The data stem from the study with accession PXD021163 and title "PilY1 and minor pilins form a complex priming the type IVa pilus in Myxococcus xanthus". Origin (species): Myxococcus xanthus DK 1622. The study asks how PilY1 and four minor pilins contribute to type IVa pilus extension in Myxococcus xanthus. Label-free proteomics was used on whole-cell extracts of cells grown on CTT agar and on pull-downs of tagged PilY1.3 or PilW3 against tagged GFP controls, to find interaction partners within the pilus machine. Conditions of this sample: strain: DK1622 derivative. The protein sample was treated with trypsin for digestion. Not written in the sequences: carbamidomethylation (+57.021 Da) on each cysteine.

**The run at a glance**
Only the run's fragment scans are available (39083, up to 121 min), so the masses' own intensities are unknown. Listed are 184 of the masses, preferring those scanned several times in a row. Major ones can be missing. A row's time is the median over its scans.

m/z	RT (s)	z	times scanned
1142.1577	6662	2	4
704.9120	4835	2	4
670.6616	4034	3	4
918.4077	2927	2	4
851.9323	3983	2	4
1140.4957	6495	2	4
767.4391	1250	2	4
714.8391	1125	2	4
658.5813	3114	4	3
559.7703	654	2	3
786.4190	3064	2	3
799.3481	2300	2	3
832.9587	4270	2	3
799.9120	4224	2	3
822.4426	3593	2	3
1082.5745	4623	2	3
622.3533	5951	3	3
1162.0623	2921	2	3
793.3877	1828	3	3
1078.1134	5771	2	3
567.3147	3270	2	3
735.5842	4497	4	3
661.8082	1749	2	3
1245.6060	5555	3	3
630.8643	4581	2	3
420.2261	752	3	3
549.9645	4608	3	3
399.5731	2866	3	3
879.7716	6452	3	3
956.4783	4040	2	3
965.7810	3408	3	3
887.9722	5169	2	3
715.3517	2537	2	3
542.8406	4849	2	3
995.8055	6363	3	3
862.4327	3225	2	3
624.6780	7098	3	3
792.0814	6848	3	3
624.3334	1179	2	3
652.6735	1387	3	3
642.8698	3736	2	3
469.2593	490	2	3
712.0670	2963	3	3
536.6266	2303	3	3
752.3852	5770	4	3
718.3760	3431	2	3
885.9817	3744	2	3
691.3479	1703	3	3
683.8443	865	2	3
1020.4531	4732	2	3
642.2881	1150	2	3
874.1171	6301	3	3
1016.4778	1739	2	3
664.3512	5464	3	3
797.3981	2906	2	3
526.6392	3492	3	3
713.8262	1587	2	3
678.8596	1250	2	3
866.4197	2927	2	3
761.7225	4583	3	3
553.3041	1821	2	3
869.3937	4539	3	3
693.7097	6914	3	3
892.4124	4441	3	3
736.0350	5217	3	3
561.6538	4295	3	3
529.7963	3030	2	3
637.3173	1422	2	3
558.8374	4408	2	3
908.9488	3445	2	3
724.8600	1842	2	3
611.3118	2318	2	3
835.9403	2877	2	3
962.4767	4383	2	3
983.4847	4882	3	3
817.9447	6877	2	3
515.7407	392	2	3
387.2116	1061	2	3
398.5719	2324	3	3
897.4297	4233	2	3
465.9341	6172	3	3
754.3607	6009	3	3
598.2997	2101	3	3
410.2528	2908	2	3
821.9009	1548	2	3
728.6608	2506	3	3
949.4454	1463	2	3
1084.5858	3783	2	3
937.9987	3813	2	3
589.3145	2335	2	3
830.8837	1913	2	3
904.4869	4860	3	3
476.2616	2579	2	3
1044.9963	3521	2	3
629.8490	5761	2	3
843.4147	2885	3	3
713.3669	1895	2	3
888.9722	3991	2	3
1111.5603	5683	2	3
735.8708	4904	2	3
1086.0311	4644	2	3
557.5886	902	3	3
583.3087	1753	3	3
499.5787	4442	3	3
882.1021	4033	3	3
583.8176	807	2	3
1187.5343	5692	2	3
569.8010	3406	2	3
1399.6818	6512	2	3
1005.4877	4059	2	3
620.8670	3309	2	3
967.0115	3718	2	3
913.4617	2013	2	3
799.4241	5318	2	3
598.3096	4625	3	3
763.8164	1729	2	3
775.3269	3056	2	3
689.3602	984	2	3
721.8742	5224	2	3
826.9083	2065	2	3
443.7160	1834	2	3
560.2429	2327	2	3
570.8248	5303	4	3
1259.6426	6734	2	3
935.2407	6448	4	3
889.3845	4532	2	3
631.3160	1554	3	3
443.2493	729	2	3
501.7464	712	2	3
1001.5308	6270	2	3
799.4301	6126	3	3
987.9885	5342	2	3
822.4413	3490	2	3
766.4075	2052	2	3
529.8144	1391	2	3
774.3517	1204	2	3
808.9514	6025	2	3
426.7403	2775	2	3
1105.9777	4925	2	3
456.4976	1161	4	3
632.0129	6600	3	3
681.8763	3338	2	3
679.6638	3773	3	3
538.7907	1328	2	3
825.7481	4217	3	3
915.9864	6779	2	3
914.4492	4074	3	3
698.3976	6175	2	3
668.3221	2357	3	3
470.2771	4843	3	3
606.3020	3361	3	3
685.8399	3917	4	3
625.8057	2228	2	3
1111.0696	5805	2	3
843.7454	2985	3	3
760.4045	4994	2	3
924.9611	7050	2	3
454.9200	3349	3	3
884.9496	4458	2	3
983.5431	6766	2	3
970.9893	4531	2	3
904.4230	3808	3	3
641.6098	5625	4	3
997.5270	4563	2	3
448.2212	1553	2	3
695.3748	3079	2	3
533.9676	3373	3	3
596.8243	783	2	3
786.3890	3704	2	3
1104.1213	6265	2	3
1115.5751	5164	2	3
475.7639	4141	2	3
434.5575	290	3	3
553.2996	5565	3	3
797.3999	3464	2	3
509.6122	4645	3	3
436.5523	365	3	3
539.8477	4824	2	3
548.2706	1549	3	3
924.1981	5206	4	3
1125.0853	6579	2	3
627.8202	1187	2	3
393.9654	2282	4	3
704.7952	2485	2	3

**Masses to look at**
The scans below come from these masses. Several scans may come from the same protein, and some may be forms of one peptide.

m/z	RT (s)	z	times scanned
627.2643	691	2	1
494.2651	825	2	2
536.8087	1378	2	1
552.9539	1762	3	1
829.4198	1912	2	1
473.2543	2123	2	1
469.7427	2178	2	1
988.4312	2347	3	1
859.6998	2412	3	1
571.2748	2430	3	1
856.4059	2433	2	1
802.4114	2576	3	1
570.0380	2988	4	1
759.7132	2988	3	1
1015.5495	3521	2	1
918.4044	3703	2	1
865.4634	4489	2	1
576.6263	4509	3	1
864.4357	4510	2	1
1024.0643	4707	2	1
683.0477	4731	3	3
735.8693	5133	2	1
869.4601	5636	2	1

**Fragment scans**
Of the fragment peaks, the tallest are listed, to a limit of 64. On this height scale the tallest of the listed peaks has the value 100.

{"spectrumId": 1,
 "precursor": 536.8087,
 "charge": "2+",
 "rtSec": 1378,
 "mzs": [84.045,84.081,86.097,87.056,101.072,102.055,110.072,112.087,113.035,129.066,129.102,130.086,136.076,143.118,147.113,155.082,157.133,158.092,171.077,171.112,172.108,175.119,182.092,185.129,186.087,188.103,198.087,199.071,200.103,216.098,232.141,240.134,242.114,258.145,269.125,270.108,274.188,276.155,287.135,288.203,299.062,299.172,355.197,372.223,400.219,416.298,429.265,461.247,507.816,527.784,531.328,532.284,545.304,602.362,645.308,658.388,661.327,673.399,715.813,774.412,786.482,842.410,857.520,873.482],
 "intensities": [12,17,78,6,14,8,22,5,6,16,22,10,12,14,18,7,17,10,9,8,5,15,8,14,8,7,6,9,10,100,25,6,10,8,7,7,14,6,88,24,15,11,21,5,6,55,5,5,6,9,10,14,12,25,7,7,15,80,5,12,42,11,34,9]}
Fragment assignments:
* 147.113 = y1
* 416.298 = y3
* 531.328 = y4
* 602.362 = y5
* 673.399 = y6
* 786.482 = y7
* 857.520 = y8
* 429.265 = y8²⁺
* 216.098 = b2
* 287.135 = b3
* 400.219 = b4
* 129.102 = y1-H2O
* 130.086 = y1-NH3
* 198.087 = b2-H2O
* 199.071 = b2-NH3
* 269.125 = b3-H2O
* 270.108 = b3-NH3
* 188.103 = a2
* 372.223 = a4
* 157.133 = internal-AL-CO
* 158.092 = internal-NA-CO
* 185.129 = internal-AL
* 186.087 = internal-NA
* 299.172 = internal-NAL
* 84.081 = imm(K-NH3)
* 86.097 = imm(L/I)
* 87.056 = imm(N)
* 112.087 = imm(R-NH3)
Leading candidate: TNALAADLRK
Certainty: very strong, 99%
Protein: Proline--tRNA ligase (proS, Q1CXV1)

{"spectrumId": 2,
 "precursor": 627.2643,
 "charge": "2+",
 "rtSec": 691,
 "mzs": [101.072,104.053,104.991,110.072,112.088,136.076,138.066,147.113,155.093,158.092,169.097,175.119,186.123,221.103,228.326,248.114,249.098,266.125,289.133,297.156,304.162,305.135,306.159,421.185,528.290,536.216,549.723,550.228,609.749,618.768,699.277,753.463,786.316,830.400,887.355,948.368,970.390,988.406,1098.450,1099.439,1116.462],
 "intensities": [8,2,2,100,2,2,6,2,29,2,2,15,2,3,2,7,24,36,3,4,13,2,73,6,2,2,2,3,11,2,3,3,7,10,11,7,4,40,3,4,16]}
Fragment assignments:
* 175.119 = y1
* 306.159 = y2
* 421.185 = y3
* 536.216 = y4
* 699.277 = y5
* 786.316 = y6
* 887.355 = y7
* 988.406 = y8
* 1116.462 = y9
* 266.125 = b2
* 948.368 = b8
* 158.092 = y1-NH3
* 289.133 = y2-NH3
* 970.390 = y8-H2O
* 1098.450 = y9-H2O
* 1099.439 = y9-NH3
* 248.114 = b2-H2O
* 249.098 = b2-NH3
* 101.072 = imm(Q)
* 104.053 = imm(M)
* 110.072 = imm(H)
* 112.088 = imm(R-NH3)
* 136.076 = imm(Y)
Leading candidate: HQTTSYDDMR
Certainty: very strong, 99%
Protein: DUF2293 domain-containing protein (MXAN_0664, Q1DEJ1)

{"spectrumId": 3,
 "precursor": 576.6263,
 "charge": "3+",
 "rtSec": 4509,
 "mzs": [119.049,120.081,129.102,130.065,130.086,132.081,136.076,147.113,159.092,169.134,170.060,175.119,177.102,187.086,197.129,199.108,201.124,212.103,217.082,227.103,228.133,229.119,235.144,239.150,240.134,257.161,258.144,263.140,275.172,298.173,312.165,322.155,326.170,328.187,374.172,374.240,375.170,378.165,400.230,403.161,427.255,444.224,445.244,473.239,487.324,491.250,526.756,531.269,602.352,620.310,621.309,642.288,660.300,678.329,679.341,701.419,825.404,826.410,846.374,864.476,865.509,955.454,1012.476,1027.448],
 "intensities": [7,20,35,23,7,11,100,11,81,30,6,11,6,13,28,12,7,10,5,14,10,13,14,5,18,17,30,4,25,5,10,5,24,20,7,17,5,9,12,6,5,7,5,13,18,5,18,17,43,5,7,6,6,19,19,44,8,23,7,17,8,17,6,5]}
Fragment assignments:
* 147.113 = y1
* 275.172 = y2
* 374.240 = y3
* 487.324 = y4
* 602.352 = y5
* 701.419 = y6
* 864.476 = y7
* 258.144 = b2
* 1027.448 = b8
* 129.102 = y1-H2O
* 130.086 = y1-NH3
* 257.161 = y2-H2O
* 240.134 = b2-H2O
* 444.224 = b4-H2O
* 660.300 = b6-H2O
* 846.374 = b7-H2O
* 201.124 = internal-DL-CO
* 217.082 = internal-SE
* 228.133 = internal-VQ
* 229.119 = internal-DL
* 235.144 = internal-YV-CO
* 263.140 = internal-YV
* 328.187 = internal-VDL
* 378.165 = internal-YVD
* 403.161 = internal-SEW
* 427.255 = internal-VDLV
* 491.250 = internal-YVDL
* 120.081 = imm(F)
* 136.076 = imm(Y)
* 159.092 = imm(W)
Leading candidate: EKGFSEWYVDLVQK
Certainty: very strong, 99%
Protein: Proline--tRNA ligase (proS, Q1CXV1)

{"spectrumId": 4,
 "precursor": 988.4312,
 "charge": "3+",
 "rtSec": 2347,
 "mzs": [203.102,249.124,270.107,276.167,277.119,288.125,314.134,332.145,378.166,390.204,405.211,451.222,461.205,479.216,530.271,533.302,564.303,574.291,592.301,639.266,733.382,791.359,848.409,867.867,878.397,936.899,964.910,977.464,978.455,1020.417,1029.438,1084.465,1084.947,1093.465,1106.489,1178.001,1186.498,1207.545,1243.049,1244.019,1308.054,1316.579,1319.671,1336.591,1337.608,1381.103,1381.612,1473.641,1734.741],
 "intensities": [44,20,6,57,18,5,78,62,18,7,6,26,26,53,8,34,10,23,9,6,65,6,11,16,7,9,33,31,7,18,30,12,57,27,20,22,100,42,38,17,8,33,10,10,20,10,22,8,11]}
Fragment assignments:
* 276.167 = y2
* 405.211 = y3
* 533.302 = y4
* 733.382 = y6
* 848.409 = y7
* 977.464 = y8
* 1106.489 = y9
* 1207.545 = y10
* 1336.591 = y11
* 1473.641 = y12
* 1734.741 = y14
* 867.867 = y14²⁺
* 964.910 = y16²⁺
* 1029.438 = y17²⁺
* 1093.465 = y18²⁺
* 1186.498 = y19²⁺
* 1243.049 = y20²⁺
* 1316.579 = y21²⁺
* 1381.103 = y22²⁺
* 203.102 = b2
* 332.145 = b3
* 479.216 = b4
* 592.301 = b5
* 1020.417 = y17-H2O²⁺
* 1084.465 = y18-H2O²⁺
* 1084.947 = y18-NH3²⁺
* 1178.001 = y19-NH3²⁺
* 1308.054 = y21-NH3²⁺
* 314.134 = b3-H2O
* 461.205 = b4-H2O
* 574.291 = b5-H2O
* 451.222 = a4
* 564.303 = a5
* 249.124 = internal-EF-CO
* 277.119 = internal-EF
* 378.166 = internal-TEF
* 390.204 = internal-EFL
* 1381.612 = y22²⁺ isotope
Leading candidate: TTEFLWQEGHTCHETEEDAEKETR
Certainty: very strong, 99%
Protein: Proline--tRNA ligase (proS, Q1CXV1)

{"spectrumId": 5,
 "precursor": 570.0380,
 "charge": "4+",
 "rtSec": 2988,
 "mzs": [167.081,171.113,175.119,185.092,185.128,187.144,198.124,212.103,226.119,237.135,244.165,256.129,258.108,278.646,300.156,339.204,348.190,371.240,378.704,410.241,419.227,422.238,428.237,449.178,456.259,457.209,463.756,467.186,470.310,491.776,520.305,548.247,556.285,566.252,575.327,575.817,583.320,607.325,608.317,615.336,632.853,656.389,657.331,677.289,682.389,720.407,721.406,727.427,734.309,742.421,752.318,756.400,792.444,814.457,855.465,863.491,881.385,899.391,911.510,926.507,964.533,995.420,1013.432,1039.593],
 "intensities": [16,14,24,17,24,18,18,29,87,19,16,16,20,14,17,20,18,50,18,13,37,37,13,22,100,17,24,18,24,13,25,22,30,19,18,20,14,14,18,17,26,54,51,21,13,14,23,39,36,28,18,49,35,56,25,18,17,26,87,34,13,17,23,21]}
Fragment assignments:
* 348.190 = y4
* 419.227 = y5
* 556.285 = y6
* 278.646 = y6²⁺
* 657.331 = y7
* 756.400 = y8
* 378.704 = y8²⁺
* 855.465 = y9
* 428.237 = y9²⁺
* 926.507 = y10
* 463.756 = y10²⁺
* 1039.593 = y11
* 520.305 = y11²⁺
* 632.853 = y13²⁺
* 422.238 = y13³⁺
* 467.186 = b4
* 566.252 = b5
* 752.318 = b7
* 899.391 = b8
* 1013.432 = b9
* 575.327 = y12-H2O²⁺
* 575.817 = y12-NH3²⁺
* 449.178 = b4-H2O
* 548.247 = b5-H2O
* 677.289 = b6-H2O
* 734.309 = b7-H2O
* 881.385 = b8-H2O
* 995.420 = b9-H2O
* 171.113 = internal-AV
* 185.128 = internal-LA
* 198.124 = internal-PQ-CO
* 212.103 = internal-NP
* 226.119 = internal-PQ
* 237.135 = internal-HV
* 339.204 = internal-PQL
* 410.241 = internal-PQLA
Leading candidate: EAEHVEGFNPQLAVVTHAGGSK
Certainty: very strong, 99%
Protein: Proline--tRNA ligase (proS, Q1CXV1)

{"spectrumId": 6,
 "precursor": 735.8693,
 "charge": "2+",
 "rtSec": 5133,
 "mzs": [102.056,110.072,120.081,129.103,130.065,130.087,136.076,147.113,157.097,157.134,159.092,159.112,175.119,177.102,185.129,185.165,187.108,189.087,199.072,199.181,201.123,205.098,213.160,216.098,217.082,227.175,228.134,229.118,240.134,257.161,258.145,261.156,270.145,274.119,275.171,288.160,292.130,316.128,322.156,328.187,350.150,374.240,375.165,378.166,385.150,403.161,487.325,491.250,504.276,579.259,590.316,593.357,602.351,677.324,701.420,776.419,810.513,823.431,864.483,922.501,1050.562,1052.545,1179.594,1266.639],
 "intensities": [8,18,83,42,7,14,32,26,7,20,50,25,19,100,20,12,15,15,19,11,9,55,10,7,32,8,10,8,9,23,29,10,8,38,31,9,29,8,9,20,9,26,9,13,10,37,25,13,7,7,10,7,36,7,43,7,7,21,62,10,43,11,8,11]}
Against scan 3, the neutral mass is about 257.13 Da lighter. Shared peaks include scan 3's y1, y2, y3, y4, y5, y6 and y7.
Fragment assignments:
* 147.113 = y1
* 275.171 = y2
* 374.240 = y3
* 487.325 = y4
* 602.351 = y5
* 701.420 = y6
* 864.483 = y7
* 1050.562 = y8
* 1266.639 = y10
* 205.098 = b2
* 292.130 = b3
* 129.103 = y1-H2O
* 130.087 = y1-NH3
* 257.161 = y2-H2O
* 258.145 = y2-NH3
* 274.119 = b3-H2O
* 403.161 = b4-H2O
* 177.102 = a2
* 185.165 = internal-LV-CO
* 189.087 = internal-SE-CO
* 199.072 = internal-SE-H2O
* 201.123 = internal-DL-CO
* 213.160 = internal-LV
* 217.082 = internal-SE
* 228.134 = internal-VQ
* 229.118 = internal-DL
* 316.128 = internal-EW
* 322.156 = internal-WY-CO
* 328.187 = internal-VDL
* 350.150 = internal-WY
* 378.166 = internal-YVD
* 491.250 = internal-YVDL
* 102.056 = imm(E)
* 120.081 = imm(F)
* 136.076 = imm(Y)
* 159.092 = imm(W)
Leading candidate: GFSEWYVDLVQK
Certainty: very strong, 99%
Protein: Proline--tRNA ligase (proS, Q1CXV1)

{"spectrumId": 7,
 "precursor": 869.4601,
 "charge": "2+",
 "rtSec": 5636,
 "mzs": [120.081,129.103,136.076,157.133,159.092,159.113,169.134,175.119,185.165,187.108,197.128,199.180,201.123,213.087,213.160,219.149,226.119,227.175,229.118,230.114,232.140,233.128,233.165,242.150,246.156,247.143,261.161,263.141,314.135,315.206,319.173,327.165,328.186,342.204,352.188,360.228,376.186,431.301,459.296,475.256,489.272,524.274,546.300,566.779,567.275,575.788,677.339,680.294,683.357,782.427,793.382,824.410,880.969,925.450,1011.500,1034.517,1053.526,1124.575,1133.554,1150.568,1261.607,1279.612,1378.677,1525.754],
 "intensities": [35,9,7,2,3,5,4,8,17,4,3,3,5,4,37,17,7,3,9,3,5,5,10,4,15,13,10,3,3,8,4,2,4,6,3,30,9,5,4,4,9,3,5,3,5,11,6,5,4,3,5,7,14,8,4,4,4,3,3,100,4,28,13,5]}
Fragment assignments:
* 175.119 = y1
* 232.140 = y2
* 319.173 = y3
* 546.300 = y5
* 677.339 = y6
* 824.410 = y7
* 925.450 = y8
* 1150.568 = y10
* 575.788 = y10²⁺
* 1279.612 = y11
* 1378.677 = y12
* 1525.754 = y13
* 213.160 = b2
* 360.228 = b3
* 459.296 = b4
* 566.779 = y10-H2O²⁺
* 567.275 = y10-NH3²⁺
* 1261.607 = y11-H2O
* 185.165 = a2
* 431.301 = a4
* 201.123 = internal-LS
* 219.149 = internal-FV-CO
* 226.119 = internal-PQ
* 229.118 = internal-VE
* 230.114 = internal-QT
* 233.165 = internal-LF-CO
* 247.143 = internal-FV
* 261.161 = internal-LF
* 327.165 = internal-PQT
* 376.186 = internal-FVE
* 489.272 = internal-LFVE
* 120.081 = imm(F)
Leading candidate: VLFVEPQTFMNLSGR
Certainty: strong, 90%
Protein: Peptidyl-tRNA hydrolase (pth, Q1D292)

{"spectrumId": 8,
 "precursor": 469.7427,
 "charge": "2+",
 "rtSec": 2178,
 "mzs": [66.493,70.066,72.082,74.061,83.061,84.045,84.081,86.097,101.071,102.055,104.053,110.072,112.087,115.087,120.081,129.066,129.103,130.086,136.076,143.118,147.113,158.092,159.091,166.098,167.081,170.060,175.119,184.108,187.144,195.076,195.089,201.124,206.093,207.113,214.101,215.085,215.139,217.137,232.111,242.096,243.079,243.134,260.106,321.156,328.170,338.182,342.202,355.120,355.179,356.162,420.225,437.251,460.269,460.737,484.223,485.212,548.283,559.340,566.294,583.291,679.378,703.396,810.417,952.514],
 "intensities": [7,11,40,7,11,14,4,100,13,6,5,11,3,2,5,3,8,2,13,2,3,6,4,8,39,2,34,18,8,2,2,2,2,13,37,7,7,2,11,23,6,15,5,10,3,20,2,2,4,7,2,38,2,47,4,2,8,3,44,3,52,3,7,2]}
Fragment assignments:
* 175.119 = y1
* 338.182 = y2
* 437.251 = y3
* 566.294 = y4
* 679.378 = y5
* 810.417 = y6
* 260.106 = b2
* 158.092 = y1-NH3
* 321.156 = y2-NH3
* 420.225 = y3-NH3
* 548.283 = y4-H2O
* 242.096 = b2-H2O
* 243.079 = b2-NH3
* 355.179 = b3-H2O
* 356.162 = b3-NH3
* 484.223 = b4-H2O
* 583.291 = b5-H2O
* 101.071 = a1
* 232.111 = a2
* 460.737 = prec-H2O²⁺
* 215.139 = internal-LE-CO
* 243.134 = internal-LE
* 342.202 = internal-LEV
* 72.082 = imm(V)
* 84.045 = imm(E-H2O)
* 86.097 = imm(L/I)
* 102.055 = imm(E)
* 104.053 = imm(M)
* 112.087 = imm(R-NH3)
* 136.076 = imm(Y)
Leading candidate: QMLEVYR
Certainty: very strong, 99%
Protein: Proline--tRNA ligase (proS, Q1CXV1)

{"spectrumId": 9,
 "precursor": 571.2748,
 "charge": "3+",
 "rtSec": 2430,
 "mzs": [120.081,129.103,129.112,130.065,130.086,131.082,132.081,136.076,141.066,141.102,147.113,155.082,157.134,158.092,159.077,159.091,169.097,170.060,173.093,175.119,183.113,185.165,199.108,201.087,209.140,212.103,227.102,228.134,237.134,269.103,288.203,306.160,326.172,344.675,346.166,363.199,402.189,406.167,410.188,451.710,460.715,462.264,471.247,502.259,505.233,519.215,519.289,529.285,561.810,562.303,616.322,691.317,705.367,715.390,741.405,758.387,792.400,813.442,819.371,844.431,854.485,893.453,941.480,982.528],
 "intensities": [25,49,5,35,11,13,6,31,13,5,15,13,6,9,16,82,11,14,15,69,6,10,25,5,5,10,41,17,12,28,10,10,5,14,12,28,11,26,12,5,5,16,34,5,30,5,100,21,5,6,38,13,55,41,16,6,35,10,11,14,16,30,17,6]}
Fragment assignments:
* 175.119 = y1
* 363.199 = y3
* 462.264 = y4
* 519.289 = y5
* 705.367 = y6
* 792.400 = y7
* 893.453 = y8
* 269.103 = b2
* 406.167 = b3
* 505.233 = b4
* 691.317 = b5
* 346.166 = b5²⁺
* 819.371 = b6
* 410.188 = b6²⁺
* 460.715 = b7²⁺
* 158.092 = y1-NH3
* 502.259 = y5-NH3
* 344.675 = y6-NH3²⁺
* 451.710 = b7-H2O²⁺
* 209.140 = internal-HV-CO
* 237.134 = internal-HV
* 129.112 = imm(R)
* 159.091 = imm(W)
Leading candidate: MHHVWQTSWGVSTR
Certainty: very strong, 99%
Protein: Proline--tRNA ligase (proS, Q1CXV1)

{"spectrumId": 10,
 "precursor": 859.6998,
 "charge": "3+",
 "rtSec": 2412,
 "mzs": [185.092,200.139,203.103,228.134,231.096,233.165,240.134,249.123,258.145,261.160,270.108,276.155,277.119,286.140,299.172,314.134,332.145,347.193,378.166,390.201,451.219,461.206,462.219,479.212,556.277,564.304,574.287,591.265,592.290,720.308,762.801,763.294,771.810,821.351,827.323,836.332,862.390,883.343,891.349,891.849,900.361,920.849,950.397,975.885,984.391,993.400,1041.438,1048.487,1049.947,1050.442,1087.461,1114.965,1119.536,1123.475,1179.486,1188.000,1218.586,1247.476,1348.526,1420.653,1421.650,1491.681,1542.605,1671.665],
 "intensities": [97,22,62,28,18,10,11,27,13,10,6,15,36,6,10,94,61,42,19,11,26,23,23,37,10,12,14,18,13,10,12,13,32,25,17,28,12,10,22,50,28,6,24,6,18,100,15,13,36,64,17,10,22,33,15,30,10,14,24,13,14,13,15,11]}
Compared with scan 4, the neutral mass is about 386.19 Da lighter. Recurring here: that scan's b2, b3, b4 and b5. Shifted by that mass: scan 4's y6 to 347.193 (y3 here), y7 to 462.219 (y4 here), y8 to 591.265 (y5 here), y9 to 720.308 (y6 here), y10 to 821.351 (y7 here).
Fragment assignments:
* 276.155 = y2
* 347.193 = y3
* 462.219 = y4
* 591.265 = y5
* 720.308 = y6
* 821.351 = y7
* 950.397 = y8
* 1087.461 = y9
* 1247.476 = y10
* 1348.526 = y11
* 1542.605 = y13
* 771.810 = y13²⁺
* 1671.665 = y14
* 836.332 = y14²⁺
* 900.361 = y15²⁺
* 993.400 = y16²⁺
* 1049.947 = y17²⁺
* 1123.475 = y18²⁺
* 1188.000 = y19²⁺
* 203.103 = b2
* 332.145 = b3
* 479.212 = b4
* 592.290 = b5
* 258.145 = y2-H2O
* 762.801 = y13-H2O²⁺
* 763.294 = y13-NH3²⁺
* 827.323 = y14-H2O²⁺
* 891.349 = y15-H2O²⁺
* 891.849 = y15-NH3²⁺
* 984.391 = y16-H2O²⁺
* 1041.438 = y17-NH3²⁺
* 1114.965 = y18-NH3²⁺
* 1179.486 = y19-NH3²⁺
* 185.092 = b2-H2O
* 314.134 = b3-H2O
* 461.206 = b4-H2O
* 574.287 = b5-H2O
* 451.219 = a4
* 564.304 = a5
* 231.096 = internal-TE
* 233.165 = internal-FL-CO
* 249.123 = internal-EF-CO
* 261.160 = internal-FL
* 277.119 = internal-EF
* 378.166 = internal-TEF
* 390.201 = internal-EFL
* 1050.442 = y17²⁺ isotope
Leading candidate: TTEFLWQEGHTCHETEEDAEK
Certainty: very strong, 99%
Protein: Proline--tRNA ligase (proS, Q1CXV1)

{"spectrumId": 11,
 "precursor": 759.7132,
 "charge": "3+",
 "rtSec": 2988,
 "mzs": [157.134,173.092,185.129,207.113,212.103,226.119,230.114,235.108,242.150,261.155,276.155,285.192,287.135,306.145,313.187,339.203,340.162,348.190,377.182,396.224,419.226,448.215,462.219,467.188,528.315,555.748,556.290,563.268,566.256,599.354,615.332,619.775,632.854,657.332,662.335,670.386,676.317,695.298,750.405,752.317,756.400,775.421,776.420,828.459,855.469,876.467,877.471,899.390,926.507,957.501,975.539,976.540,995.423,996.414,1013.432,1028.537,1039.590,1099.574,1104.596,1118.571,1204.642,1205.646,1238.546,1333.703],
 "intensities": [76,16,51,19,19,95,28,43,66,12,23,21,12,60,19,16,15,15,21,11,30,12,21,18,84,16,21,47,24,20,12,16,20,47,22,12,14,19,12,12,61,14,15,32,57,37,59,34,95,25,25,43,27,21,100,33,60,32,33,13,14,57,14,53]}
The same neutral mass as scan 5, at another charge and at about the same time. The peaks in common include scan 5's y5, y6, y7, y8, y9, y10, y11 and y13²⁺.
Fragment assignments:
* 348.190 = y4
* 419.226 = y5
* 556.290 = y6
* 657.332 = y7
* 756.400 = y8
* 855.469 = y9
* 926.507 = y10
* 1039.590 = y11
* 632.854 = y13²⁺
* 467.188 = b4
* 566.256 = b5
* 695.298 = b6
* 752.317 = b7
* 899.390 = b8
* 1013.432 = b9
* 555.748 = b10²⁺
* 1238.546 = b11
* 619.775 = b11²⁺
* 676.317 = b12²⁺
* 995.423 = b9-H2O
* 996.414 = b9-NH3
* 173.092 = a2
* 339.203 = internal-PQL
* 340.162 = internal-NPQ
Leading candidate: EAEHVEGFNPQLAVVTHAGGSK
Certainty: very strong, 99%
Protein: Proline--tRNA ligase (proS, Q1CXV1)
Probable second peptide in the scan: ALGATQVTLVTGEKE (2+, m/z 758.92): b2 185.129, b3 242.150, y2 276.155, b4 313.187, y4 462.219, y5 563.268, y6 662.335, y7 775.421, y8 876.467, y9 975.539, y11 1204.642

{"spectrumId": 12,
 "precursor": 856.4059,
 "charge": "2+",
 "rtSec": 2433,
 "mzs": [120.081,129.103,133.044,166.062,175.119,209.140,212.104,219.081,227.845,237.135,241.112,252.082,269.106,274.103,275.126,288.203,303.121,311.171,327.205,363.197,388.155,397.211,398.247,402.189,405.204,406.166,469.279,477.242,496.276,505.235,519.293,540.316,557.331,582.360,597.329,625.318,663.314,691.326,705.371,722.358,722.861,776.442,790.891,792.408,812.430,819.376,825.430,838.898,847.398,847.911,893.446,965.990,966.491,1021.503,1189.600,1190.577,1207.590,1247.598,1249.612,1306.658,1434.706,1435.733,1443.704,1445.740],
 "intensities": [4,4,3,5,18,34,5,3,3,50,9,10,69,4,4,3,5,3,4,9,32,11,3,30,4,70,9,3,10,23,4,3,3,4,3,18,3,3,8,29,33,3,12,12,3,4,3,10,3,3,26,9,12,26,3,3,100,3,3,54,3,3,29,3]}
Same neutral mass as scan 9, at another charge and at about the same time. The peaks in common include that scan's b5, b6, y1, y3, y5, y6, y7 and y8.
Fragment assignments:
* 175.119 = y1
* 363.197 = y3
* 519.293 = y5
* 705.371 = y6
* 792.408 = y7
* 893.446 = y8
* 1021.503 = y9
* 1207.590 = y10
* 1306.658 = y11
* 1443.704 = y12
* 722.358 = y12²⁺
* 790.891 = y13²⁺
* 269.106 = b2
* 406.166 = b3
* 505.235 = b4
* 691.326 = b5
* 819.376 = b6
* 1190.577 = y10-NH3
* 388.155 = b3-H2O
* 241.112 = a2
* 477.242 = a4
* 847.398 = prec-H2O²⁺
* 847.911 = prec-NH3²⁺
* 209.140 = internal-HV-CO
* 237.135 = internal-HV
* 275.126 = internal-HH
* 722.861 = y12²⁺ isotope
Leading candidate: MHHVWQTSWGVSTR
Certainty: strong, 90%
Protein: Proline--tRNA ligase (proS, Q1CXV1)

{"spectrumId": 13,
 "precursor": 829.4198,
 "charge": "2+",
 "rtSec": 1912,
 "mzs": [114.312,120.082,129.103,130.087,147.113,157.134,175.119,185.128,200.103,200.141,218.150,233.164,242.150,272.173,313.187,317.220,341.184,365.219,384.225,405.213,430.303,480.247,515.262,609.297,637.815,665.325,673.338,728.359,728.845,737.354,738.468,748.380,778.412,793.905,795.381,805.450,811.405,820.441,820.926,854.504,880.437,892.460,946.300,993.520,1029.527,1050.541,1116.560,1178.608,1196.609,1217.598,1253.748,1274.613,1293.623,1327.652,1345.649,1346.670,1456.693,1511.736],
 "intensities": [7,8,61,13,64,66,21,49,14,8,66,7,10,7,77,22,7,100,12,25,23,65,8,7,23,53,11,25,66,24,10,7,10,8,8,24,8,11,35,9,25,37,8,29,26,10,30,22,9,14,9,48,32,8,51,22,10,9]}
Fragment assignments:
* 147.113 = y1
* 218.150 = y2
* 365.219 = y3
* 480.247 = y4
* 665.325 = y6
* 778.412 = y7
* 892.460 = y8
* 1029.527 = y9
* 515.262 = y9²⁺
* 1116.560 = y10
* 1217.598 = y11
* 609.297 = y11²⁺
* 1274.613 = y12
* 637.815 = y12²⁺
* 1345.649 = y13
* 673.338 = y13²⁺
* 737.354 = y14²⁺
* 793.905 = y15²⁺
* 185.128 = b2
* 313.187 = b3
* 384.225 = b4
* 880.437 = b9
* 993.520 = b10
* 1050.541 = b11
* 1178.608 = b12
* 1293.623 = b13
* 1511.736 = b15
* 129.103 = y1-H2O
* 130.087 = y1-NH3
* 200.141 = y2-H2O
* 1327.652 = y13-H2O
* 1456.693 = y14-NH3
* 728.359 = y14-H2O²⁺
* 728.845 = y14-NH3²⁺
* 748.380 = b8-H2O
* 157.134 = a2
* 200.103 = internal-QA
* 242.150 = internal-LQ
* 120.082 = imm(F)
Leading candidate: ALQAGTSHNLGQN[Deamidated]FAK
Certainty: very strong, 99%
Protein: Proline--tRNA ligase (proS, Q1CXV1)

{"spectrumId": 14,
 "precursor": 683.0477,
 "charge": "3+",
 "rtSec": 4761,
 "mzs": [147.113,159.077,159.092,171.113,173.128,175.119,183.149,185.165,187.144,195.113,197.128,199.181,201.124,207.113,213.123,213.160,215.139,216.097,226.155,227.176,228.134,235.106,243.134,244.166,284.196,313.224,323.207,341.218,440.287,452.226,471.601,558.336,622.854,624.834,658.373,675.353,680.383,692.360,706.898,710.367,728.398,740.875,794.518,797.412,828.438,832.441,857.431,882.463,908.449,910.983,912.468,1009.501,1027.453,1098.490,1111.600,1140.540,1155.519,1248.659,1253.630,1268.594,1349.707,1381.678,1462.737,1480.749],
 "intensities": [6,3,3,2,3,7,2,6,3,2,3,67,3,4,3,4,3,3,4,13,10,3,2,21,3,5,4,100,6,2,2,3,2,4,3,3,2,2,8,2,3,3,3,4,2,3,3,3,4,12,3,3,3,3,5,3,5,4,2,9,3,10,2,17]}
Fragment assignments:
* 147.113 = y1
* 244.166 = y2
* 171.113 = y3²⁺
* 440.287 = y4
* 794.518 = y8
* 1111.600 = y11
* 1248.659 = y12
* 624.834 = y12²⁺
* 1349.707 = y13
* 675.353 = y13²⁺
* 1480.749 = y14
* 740.875 = y14²⁺
* 797.412 = y15²⁺
* 910.983 = y18²⁺
* 227.176 = b2
* 284.196 = b3
* 341.218 = b4
* 1253.630 = b12
* 1381.678 = b14
* 226.155 = y2-H2O
* 1462.737 = y14-H2O
* 323.207 = b4-H2O
* 199.181 = a2
* 313.224 = a4
* 185.165 = internal-IV-CO
* 195.113 = internal-PP
* 197.128 = internal-VP
* 213.160 = internal-IV
* 228.134 = internal-IGG
Leading candidate: LIGGLIMTHSDDAGLIVPPK
Certainty: very strong, 99%
Protein: Proline--tRNA ligase (proS, Q1CXV1)

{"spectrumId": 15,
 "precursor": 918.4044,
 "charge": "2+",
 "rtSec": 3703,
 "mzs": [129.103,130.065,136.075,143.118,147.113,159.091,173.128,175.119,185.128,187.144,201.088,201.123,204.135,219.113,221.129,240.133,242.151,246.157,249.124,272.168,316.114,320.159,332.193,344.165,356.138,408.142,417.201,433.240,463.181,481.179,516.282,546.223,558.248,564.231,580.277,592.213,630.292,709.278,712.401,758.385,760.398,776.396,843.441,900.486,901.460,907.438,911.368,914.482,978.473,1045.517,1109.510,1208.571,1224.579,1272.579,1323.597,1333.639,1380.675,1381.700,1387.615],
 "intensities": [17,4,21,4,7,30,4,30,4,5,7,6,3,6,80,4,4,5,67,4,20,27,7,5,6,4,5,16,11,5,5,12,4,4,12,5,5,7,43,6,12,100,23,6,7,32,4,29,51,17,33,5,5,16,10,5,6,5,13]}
Fragment assignments:
* 147.113 = y1
* 332.193 = y3
* 433.240 = y4
* 580.277 = y5
* 776.396 = y7
* 907.438 = y8
* 978.473 = y9
* 1109.510 = y10
* 1272.579 = y11
* 1387.615 = y12
* 249.124 = b2
* 320.159 = b3
* 564.231 = b5
* 129.103 = y1-H2O
* 516.282 = y5-CH4SO
* 712.401 = y7-CH4SO
* 758.385 = y7-H2O
* 843.441 = y8-CH4SO
* 914.482 = y9-CH4SO
* 1045.517 = y10-CH4SO
* 546.223 = b5-H2O
* 709.278 = b6-H2O
* 911.368 = b8-H2O
* 221.129 = a2
* 201.088 = internal-AE
* 219.113 = internal-FA
* 316.114 = internal-AED
* 344.165 = internal-PVM[Oxidation]
* 408.142 = internal-EDY
* 463.181 = internal-FAED
* 481.179 = internal-DYMA
* 630.292 = internal-PVM[Oxidation]TGQ
* 136.075 = imm(Y)
Leading candidate: TFAEDYMAMPVM[Oxidation]TGQK
Certainty: very strong, 99%
Protein: Proline--tRNA ligase (proS, Q1CXV1)

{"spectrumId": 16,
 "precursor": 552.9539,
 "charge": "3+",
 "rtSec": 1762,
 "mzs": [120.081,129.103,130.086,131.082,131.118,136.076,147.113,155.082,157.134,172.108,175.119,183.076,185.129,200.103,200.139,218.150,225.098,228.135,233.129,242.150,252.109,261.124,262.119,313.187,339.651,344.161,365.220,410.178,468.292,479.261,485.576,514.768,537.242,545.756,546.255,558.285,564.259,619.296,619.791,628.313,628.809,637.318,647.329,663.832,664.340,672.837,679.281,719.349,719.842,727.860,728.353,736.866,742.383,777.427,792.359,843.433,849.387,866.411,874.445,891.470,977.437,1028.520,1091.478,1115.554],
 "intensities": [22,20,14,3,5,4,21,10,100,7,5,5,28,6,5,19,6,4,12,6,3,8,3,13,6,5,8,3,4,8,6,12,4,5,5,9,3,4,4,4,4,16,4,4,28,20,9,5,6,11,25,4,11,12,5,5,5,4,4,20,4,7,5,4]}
Against scan 13, this peptide measures about 0.99 Da lighter. Recurring here: that scan's b2, b3, y1, y2 and y3. Shifted by that mass: scan 13's y4 to 479.261, y6 to 664.340, y7 to 777.427, y8 to 891.470, y9 to 1028.520.
Fragment assignments:
* 147.113 = y1
* 218.150 = y2
* 365.220 = y3
* 479.261 = y4
* 664.340 = y6
* 777.427 = y7
* 891.470 = y8
* 1028.520 = y9
* 514.768 = y9²⁺
* 1115.554 = y10
* 558.285 = y10²⁺
* 637.318 = y12²⁺
* 672.837 = y13²⁺
* 736.866 = y14²⁺
* 185.129 = b2
* 313.187 = b3
* 129.103 = y1-H2O
* 130.086 = y1-NH3
* 200.139 = y2-H2O
* 874.445 = y8-NH3
* 628.313 = y12-H2O²⁺
* 628.809 = y12-NH3²⁺
* 663.832 = y13-H2O²⁺
* 727.860 = y14-H2O²⁺
* 728.353 = y14-NH3²⁺
* 157.134 = a2
* 172.108 = internal-QA-CO
* 200.103 = internal-QA
* 225.098 = internal-SH
* 228.135 = internal-NL
* 242.150 = internal-LQ
* 252.109 = internal-HN
* 262.119 = internal-NF
* 120.081 = imm(F)
Leading candidate: ALQAGTSHNLGQNFAK
Certainty: very strong, 99%
Protein: Proline--tRNA ligase (proS, Q1CXV1)

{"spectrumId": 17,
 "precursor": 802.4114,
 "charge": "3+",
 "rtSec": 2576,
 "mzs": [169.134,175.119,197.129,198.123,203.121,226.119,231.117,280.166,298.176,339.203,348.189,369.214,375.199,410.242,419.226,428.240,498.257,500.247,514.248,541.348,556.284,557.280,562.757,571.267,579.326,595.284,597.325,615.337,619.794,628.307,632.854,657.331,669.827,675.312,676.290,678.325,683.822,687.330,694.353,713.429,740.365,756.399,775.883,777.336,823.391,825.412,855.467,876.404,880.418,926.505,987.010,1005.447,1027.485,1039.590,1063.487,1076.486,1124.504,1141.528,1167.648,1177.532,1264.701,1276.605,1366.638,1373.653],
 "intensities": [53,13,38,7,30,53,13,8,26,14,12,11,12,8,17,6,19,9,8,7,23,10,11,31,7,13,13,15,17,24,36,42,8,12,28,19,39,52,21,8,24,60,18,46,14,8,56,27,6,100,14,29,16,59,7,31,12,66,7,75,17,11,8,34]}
Compared with scan 5, this peptide measures about 128.09 Da heavier. The peaks in common include scan 5's y6, y7, y8, y9, y9²⁺, y10, y11 and y13²⁺. Shifted by that mass: scan 5's b4 to 595.284 (b5 here), b5 to 694.353 (b6 here), b7 to 880.418 (b8 here), b8 to 1027.485 (b9 here), b9 to 1141.528 (b10 here).
Fragment assignments:
* 348.189 = y4
* 419.226 = y5
* 556.284 = y6
* 657.331 = y7
* 756.399 = y8
* 855.467 = y9
* 428.240 = y9²⁺
* 926.505 = y10
* 1039.590 = y11
* 1167.648 = y12
* 1264.701 = y13
* 632.854 = y13²⁺
* 595.284 = b5
* 694.353 = b6
* 823.391 = b7
* 880.418 = b8
* 1027.485 = b9
* 514.248 = b9²⁺
* 1141.528 = b10
* 571.267 = b10²⁺
* 619.794 = b11²⁺
* 1366.638 = b12
* 683.822 = b12²⁺
* 740.365 = b13²⁺
* 775.883 = b14²⁺
* 825.412 = b15²⁺
* 1124.504 = b10-NH3
* 562.757 = b10-NH3²⁺
* 675.312 = b12-NH3²⁺
* 198.123 = internal-PQ-CO
* 226.119 = internal-PQ
* 339.203 = internal-PQL
* 410.242 = internal-PQLA
Leading candidate: KEAEHVEGFNPQLAVVTHAGGSK
Certainty: very strong, 99%
Protein: Proline--tRNA ligase (proS, Q1CXV1)
Probable second peptide in the scan: MVPVTAEVTGEDAER (2+, m/z 802.39): y1 175.119, b2 231.117, y3 375.199, y6 676.290, y7 777.336, y8 876.404, y9 1005.447, y10 1076.486, y11 1177.532, y12 1276.605, y13 1373.653

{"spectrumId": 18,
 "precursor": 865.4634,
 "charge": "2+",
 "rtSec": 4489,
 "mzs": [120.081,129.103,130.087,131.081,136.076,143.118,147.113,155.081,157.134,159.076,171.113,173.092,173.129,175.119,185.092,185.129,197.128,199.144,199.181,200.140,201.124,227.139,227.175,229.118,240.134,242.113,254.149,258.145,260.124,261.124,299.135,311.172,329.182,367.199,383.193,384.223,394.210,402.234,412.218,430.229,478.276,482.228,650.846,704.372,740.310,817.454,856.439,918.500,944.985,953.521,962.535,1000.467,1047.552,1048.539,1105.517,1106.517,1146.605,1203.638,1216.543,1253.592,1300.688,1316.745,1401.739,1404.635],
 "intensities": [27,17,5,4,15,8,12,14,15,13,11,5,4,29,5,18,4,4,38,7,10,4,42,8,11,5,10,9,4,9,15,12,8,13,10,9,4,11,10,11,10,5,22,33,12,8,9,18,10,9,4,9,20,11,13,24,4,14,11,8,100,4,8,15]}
Fragment assignments:
* 175.119 = y1
* 478.276 = y4
* 704.372 = y6
* 817.454 = y7
* 918.500 = y8
* 1047.552 = y9
* 1146.605 = y10
* 1203.638 = y11
* 1300.688 = y12
* 650.846 = y12²⁺
* 1401.739 = y13
* 171.113 = b2
* 258.145 = b3
* 329.182 = b4
* 430.229 = b5
* 240.134 = b3-H2O
* 311.172 = b4-H2O
* 412.218 = b5-H2O
* 143.118 = a2
* 402.234 = a5
* 131.081 = internal-SA-CO
* 155.081 = internal-PG
* 159.076 = internal-SA
* 173.092 = internal-AT
* 173.129 = internal-LS-CO
* 201.124 = internal-LS
* 229.118 = internal-VE
* 242.113 = internal-SAT-H2O
* 254.149 = internal-PGV
* 260.124 = internal-SAT
* 383.193 = internal-PGVE
* 120.081 = imm(F)
Leading candidate: GLSATPGVETLPEGVFR
Certainty: very strong, 99%
Protein: Uncharacterized protein (MXAN_3123, Q1D7P7)
Probable second peptide in the scan: LLVSTTDFIEEDYGK (2+, m/z 865.43): y1 147.113, b2 227.175, y3 367.199, y4 482.228, y6 740.310, y8 1000.467, y10 1216.543

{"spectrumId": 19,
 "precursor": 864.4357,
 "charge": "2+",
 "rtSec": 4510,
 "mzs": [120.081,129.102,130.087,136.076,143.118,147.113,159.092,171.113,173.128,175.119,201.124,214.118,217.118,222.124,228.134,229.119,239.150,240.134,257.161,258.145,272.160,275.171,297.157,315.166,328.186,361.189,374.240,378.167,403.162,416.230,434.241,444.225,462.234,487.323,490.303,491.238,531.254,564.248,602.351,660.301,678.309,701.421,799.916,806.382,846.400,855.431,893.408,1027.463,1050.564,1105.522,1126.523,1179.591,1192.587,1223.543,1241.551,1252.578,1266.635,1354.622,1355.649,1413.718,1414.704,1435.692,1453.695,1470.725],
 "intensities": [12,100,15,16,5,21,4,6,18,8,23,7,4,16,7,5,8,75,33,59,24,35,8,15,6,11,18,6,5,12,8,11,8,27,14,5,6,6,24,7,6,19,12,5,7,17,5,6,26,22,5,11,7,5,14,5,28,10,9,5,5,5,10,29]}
The same neutral mass as scan 3, in a different charge state and at about the same time. Shared peaks include scan 3's b2, b8, y1, y2, y3, y4, y5 and y6.
Fragment assignments:
* 147.113 = y1
* 275.171 = y2
* 374.240 = y3
* 487.323 = y4
* 602.351 = y5
* 701.421 = y6
* 1050.564 = y8
* 1179.591 = y9
* 1266.635 = y10
* 1413.718 = y11
* 1470.725 = y12
* 799.916 = y13²⁺
* 258.145 = b2
* 315.166 = b3
* 462.234 = b4
* 678.309 = b6
* 1027.463 = b8
* 1126.523 = b9
* 1241.551 = b10
* 1354.622 = b11
* 1453.695 = b12
* 129.102 = y1-H2O
* 130.087 = y1-NH3
* 257.161 = y2-H2O
* 240.134 = b2-H2O
* 297.157 = b3-H2O
* 444.225 = b4-H2O
* 531.254 = b5-H2O
* 660.301 = b6-H2O
* 1223.543 = b10-H2O
* 1435.692 = b12-H2O
* 434.241 = a4
* 855.431 = prec-H2O²⁺
* 201.124 = internal-DL-CO
* 228.134 = internal-VQ
* 229.119 = internal-DL
* 328.186 = internal-VDL
* 378.167 = internal-YVD
* 403.162 = internal-SEW
* 564.248 = internal-WYVD
* 120.081 = imm(F)
* 136.076 = imm(Y)
* 159.092 = imm(W)
Leading candidate: EKGFSEWYVDLVQK
Certainty: very strong, 99%
Protein: Proline--tRNA ligase (proS, Q1CXV1)

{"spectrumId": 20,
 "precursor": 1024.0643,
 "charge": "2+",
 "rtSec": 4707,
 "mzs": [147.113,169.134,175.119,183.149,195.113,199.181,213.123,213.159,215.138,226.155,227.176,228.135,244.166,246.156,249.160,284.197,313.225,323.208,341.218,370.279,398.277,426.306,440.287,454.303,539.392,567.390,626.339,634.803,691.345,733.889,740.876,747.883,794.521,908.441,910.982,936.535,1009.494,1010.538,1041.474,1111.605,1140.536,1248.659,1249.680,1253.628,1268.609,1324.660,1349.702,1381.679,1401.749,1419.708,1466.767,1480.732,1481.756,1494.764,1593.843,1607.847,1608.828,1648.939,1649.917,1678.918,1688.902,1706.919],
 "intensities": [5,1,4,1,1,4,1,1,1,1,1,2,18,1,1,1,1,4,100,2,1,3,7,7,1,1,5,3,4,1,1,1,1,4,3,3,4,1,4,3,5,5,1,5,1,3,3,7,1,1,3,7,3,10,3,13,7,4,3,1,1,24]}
Same neutral mass as scan 14, at another charge. The peaks in common include that scan's y2, y4, y8, y11, y12, y13, y14²⁺ and y18²⁺.
Fragment assignments:
* 147.113 = y1
* 244.166 = y2
* 440.287 = y4
* 794.521 = y8
* 1111.605 = y11
* 1248.659 = y12
* 1349.702 = y13
* 740.876 = y14²⁺
* 1593.843 = y15
* 910.982 = y18²⁺
* 227.176 = b2
* 284.197 = b3
* 341.218 = b4
* 454.303 = b5
* 567.390 = b6
* 936.535 = b9
* 1253.628 = b12
* 1324.660 = b13
* 1381.679 = b14
* 691.345 = b14²⁺
* 1494.764 = b15
* 747.883 = b15²⁺
* 1607.847 = b16
* 1706.919 = b17
* 226.155 = y2-H2O
* 323.208 = b4-H2O
* 1688.902 = b17-H2O
* 199.181 = a2
* 313.225 = a4
* 426.306 = a5
* 539.392 = a6
* 1466.767 = a15
* 1678.918 = a17
* 195.113 = internal-PP
* 213.159 = internal-IV
* 228.135 = internal-IGG
Leading candidate: LIGGLIMTHSDDAGLIVPPK
Certainty: very strong, 99%
Protein: Proline--tRNA ligase (proS, Q1CXV1)

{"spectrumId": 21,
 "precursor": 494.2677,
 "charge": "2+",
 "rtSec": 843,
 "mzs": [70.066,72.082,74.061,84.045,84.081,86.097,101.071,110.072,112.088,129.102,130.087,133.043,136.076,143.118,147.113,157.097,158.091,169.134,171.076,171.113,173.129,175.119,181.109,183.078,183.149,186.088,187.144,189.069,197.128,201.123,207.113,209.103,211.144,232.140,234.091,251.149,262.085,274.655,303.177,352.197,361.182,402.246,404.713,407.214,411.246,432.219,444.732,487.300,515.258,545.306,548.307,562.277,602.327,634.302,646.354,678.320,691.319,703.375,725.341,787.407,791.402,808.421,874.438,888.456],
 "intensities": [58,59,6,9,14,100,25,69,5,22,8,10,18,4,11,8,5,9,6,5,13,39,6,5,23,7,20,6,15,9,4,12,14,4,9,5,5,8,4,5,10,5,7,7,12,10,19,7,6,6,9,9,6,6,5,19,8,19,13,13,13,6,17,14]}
Fragment assignments:
* 175.119 = y1
* 361.182 = y3
* 432.219 = y4
* 545.306 = y5
* 646.354 = y6
* 703.375 = y7
* 888.456 = y9
* 444.732 = y9²⁺
* 157.097 = b2
* 158.091 = y1-NH3
* 407.214 = y8-H2O²⁺
* 129.102 = a2
* 72.082 = imm(V)
* 74.061 = imm(T)
* 84.045 = imm(E-H2O)
* 86.097 = imm(L/I)
* 101.071 = imm(Q)
* 112.088 = imm(R-NH3)
Leading candidate: VGQGTLAGER
Certainty: strong, 90%
Also possible: VPLYGSSHK [very weak, 5%]
More than one sequence is compatible with the scan.
Protein: Peptidyl-tRNA hydrolase (pth, Q1D292)
Probable second peptide in the scan: ISGQDQALR (2+, m/z 494.26): b2 201.123, y4 487.300, y5 602.327, y7 787.407, y8 874.438

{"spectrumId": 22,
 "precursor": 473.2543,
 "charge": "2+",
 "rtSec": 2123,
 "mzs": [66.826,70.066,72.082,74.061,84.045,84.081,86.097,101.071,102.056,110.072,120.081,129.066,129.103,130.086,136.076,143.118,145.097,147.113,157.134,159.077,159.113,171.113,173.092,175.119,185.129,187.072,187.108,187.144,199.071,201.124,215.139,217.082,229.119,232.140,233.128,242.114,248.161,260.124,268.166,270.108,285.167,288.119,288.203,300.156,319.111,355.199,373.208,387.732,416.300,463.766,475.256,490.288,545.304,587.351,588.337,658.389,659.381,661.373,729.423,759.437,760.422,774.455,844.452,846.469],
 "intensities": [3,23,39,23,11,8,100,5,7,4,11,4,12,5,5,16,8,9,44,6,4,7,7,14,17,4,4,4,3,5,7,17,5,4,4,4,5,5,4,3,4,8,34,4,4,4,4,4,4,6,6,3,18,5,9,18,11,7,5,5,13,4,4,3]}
Fragment assignments:
* 175.119 = y1
* 288.203 = y2
* 545.304 = y5
* 658.389 = y6
* 729.423 = y7
* 844.452 = y8
* 217.082 = b2
* 288.119 = b3
* 199.071 = b2-H2O
* 270.108 = b3-H2O
* 74.061 = a1
* 260.124 = a3
* 300.156 = internal-N[Deamidated]AL
* 86.097 = imm(L/I)
Leading candidate: TN[Deamidated]ALAADLR
Certainty: strong, 90%
Also possible: SEALEQLR [very weak, 5%]
More than one sequence is compatible with the scan.
Protein: Proline--tRNA ligase (proS, Q1CXV1)

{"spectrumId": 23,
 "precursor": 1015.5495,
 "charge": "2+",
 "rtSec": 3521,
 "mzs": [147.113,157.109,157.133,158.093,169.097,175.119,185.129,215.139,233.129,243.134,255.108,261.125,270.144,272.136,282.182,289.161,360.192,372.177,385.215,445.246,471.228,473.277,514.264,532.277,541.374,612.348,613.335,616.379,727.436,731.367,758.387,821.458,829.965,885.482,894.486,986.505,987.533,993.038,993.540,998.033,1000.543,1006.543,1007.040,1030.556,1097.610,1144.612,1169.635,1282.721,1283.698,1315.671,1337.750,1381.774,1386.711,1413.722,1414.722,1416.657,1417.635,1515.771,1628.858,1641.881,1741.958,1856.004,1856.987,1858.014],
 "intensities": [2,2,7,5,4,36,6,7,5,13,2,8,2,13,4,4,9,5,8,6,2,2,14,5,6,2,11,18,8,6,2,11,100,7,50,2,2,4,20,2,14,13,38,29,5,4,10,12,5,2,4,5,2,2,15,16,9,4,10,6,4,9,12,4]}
Fragment assignments:
* 175.119 = y1
* 289.161 = y2
* 616.379 = y5
* 1030.556 = y9
* 829.965 = y14²⁺
* 894.486 = y15²⁺
* 243.134 = b2
* 372.177 = b3
* 731.367 = b6
* 1000.543 = b8
* 1097.610 = b9
* 1414.722 = b12
* 1515.771 = b13
* 758.387 = b13²⁺
* 1628.858 = b14
* 1741.958 = b15
* 157.109 = y1-H2O
* 158.093 = y1-NH3
* 272.136 = y2-NH3
* 385.215 = y3-NH3
* 1169.635 = y10-NH3
* 1282.721 = y11-NH3
* 1381.774 = y12-NH3
* 1641.881 = y14-NH3
* 821.458 = y14-NH3²⁺
* 885.482 = y15-H2O²⁺
* 215.139 = a2
* 1006.543 = prec-H2O²⁺
* 1007.040 = prec-NH3²⁺
* 233.129 = internal-PY-CO
* 261.125 = internal-PY
* 360.192 = internal-PYV
* 473.277 = internal-PYVI
Leading candidate: LEEPYVIRPTSETIINR
Certainty: very strong, 99%
Protein: Proline--tRNA ligase (proS, Q1CXV1)

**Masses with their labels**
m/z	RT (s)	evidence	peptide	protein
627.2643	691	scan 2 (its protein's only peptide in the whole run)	HQTTSYDDMR	DUF2293 domain-containing protein (Q1DEJ1) (rests on one peptide)
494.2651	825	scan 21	VGQGTLAGER	pth
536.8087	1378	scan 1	TNALAADLRK	proS
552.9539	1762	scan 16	ALQAGTSHNLGQNFAK	proS
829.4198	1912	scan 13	ALQAGTSHNLGQN[Deamidated]FAK	proS
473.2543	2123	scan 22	TN[Deamidated]ALAADLR	proS
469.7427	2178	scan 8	QMLEVYR	proS
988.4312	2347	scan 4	TTEFLWQEGHTCHETEEDAEKETR	proS
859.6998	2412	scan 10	TTEFLWQEGHTCHETEEDAEK	proS
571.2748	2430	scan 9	MHHVWQTSWGVSTR	proS
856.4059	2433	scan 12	MHHVWQTSWGVSTR	proS
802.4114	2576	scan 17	KEAEHVEGFNPQLAVVTHAGGSK	proS
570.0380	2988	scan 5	EAEHVEGFNPQLAVVTHAGGSK	proS
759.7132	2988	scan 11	EAEHVEGFNPQLAVVTHAGGSK	proS
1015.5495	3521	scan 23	LEEPYVIRPTSETIINR	proS
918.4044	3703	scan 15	TFAEDYMAMPVM[Oxidation]TGQK	proS
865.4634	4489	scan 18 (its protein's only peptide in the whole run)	GLSATPGVETLPEGVFR	Uncharacterized protein (Q1D7P7) (rests on one peptide)
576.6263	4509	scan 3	EKGFSEWYVDLVQK	proS
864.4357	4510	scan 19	EKGFSEWYVDLVQK	proS
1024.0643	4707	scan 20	LIGGLIMTHSDDAGLIVPPK	proS
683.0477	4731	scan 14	LIGGLIMTHSDDAGLIVPPK	proS
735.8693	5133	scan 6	GFSEWYVDLVQK	proS
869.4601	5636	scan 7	VLFVEPQTFMNLSGR	pth

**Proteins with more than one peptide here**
- Scans 1, 3, 4, 5, 6, 8, 9, 10, 11, 12, 13, 14, 15, 16, 17, 19, 20, 22 and 23: 14 peptides of Proline--tRNA ligase (proS, Q1CXV1). These scans cover residues 15-28, 83-122, 157-203, 227-242, 255-288 and 315-324 of its 483 residues.
- Scans 7 and 21: 2 peptides of Peptidyl-tRNA hydrolase (pth, Q1D292). These scans cover residues 46-70 of its 191 residues.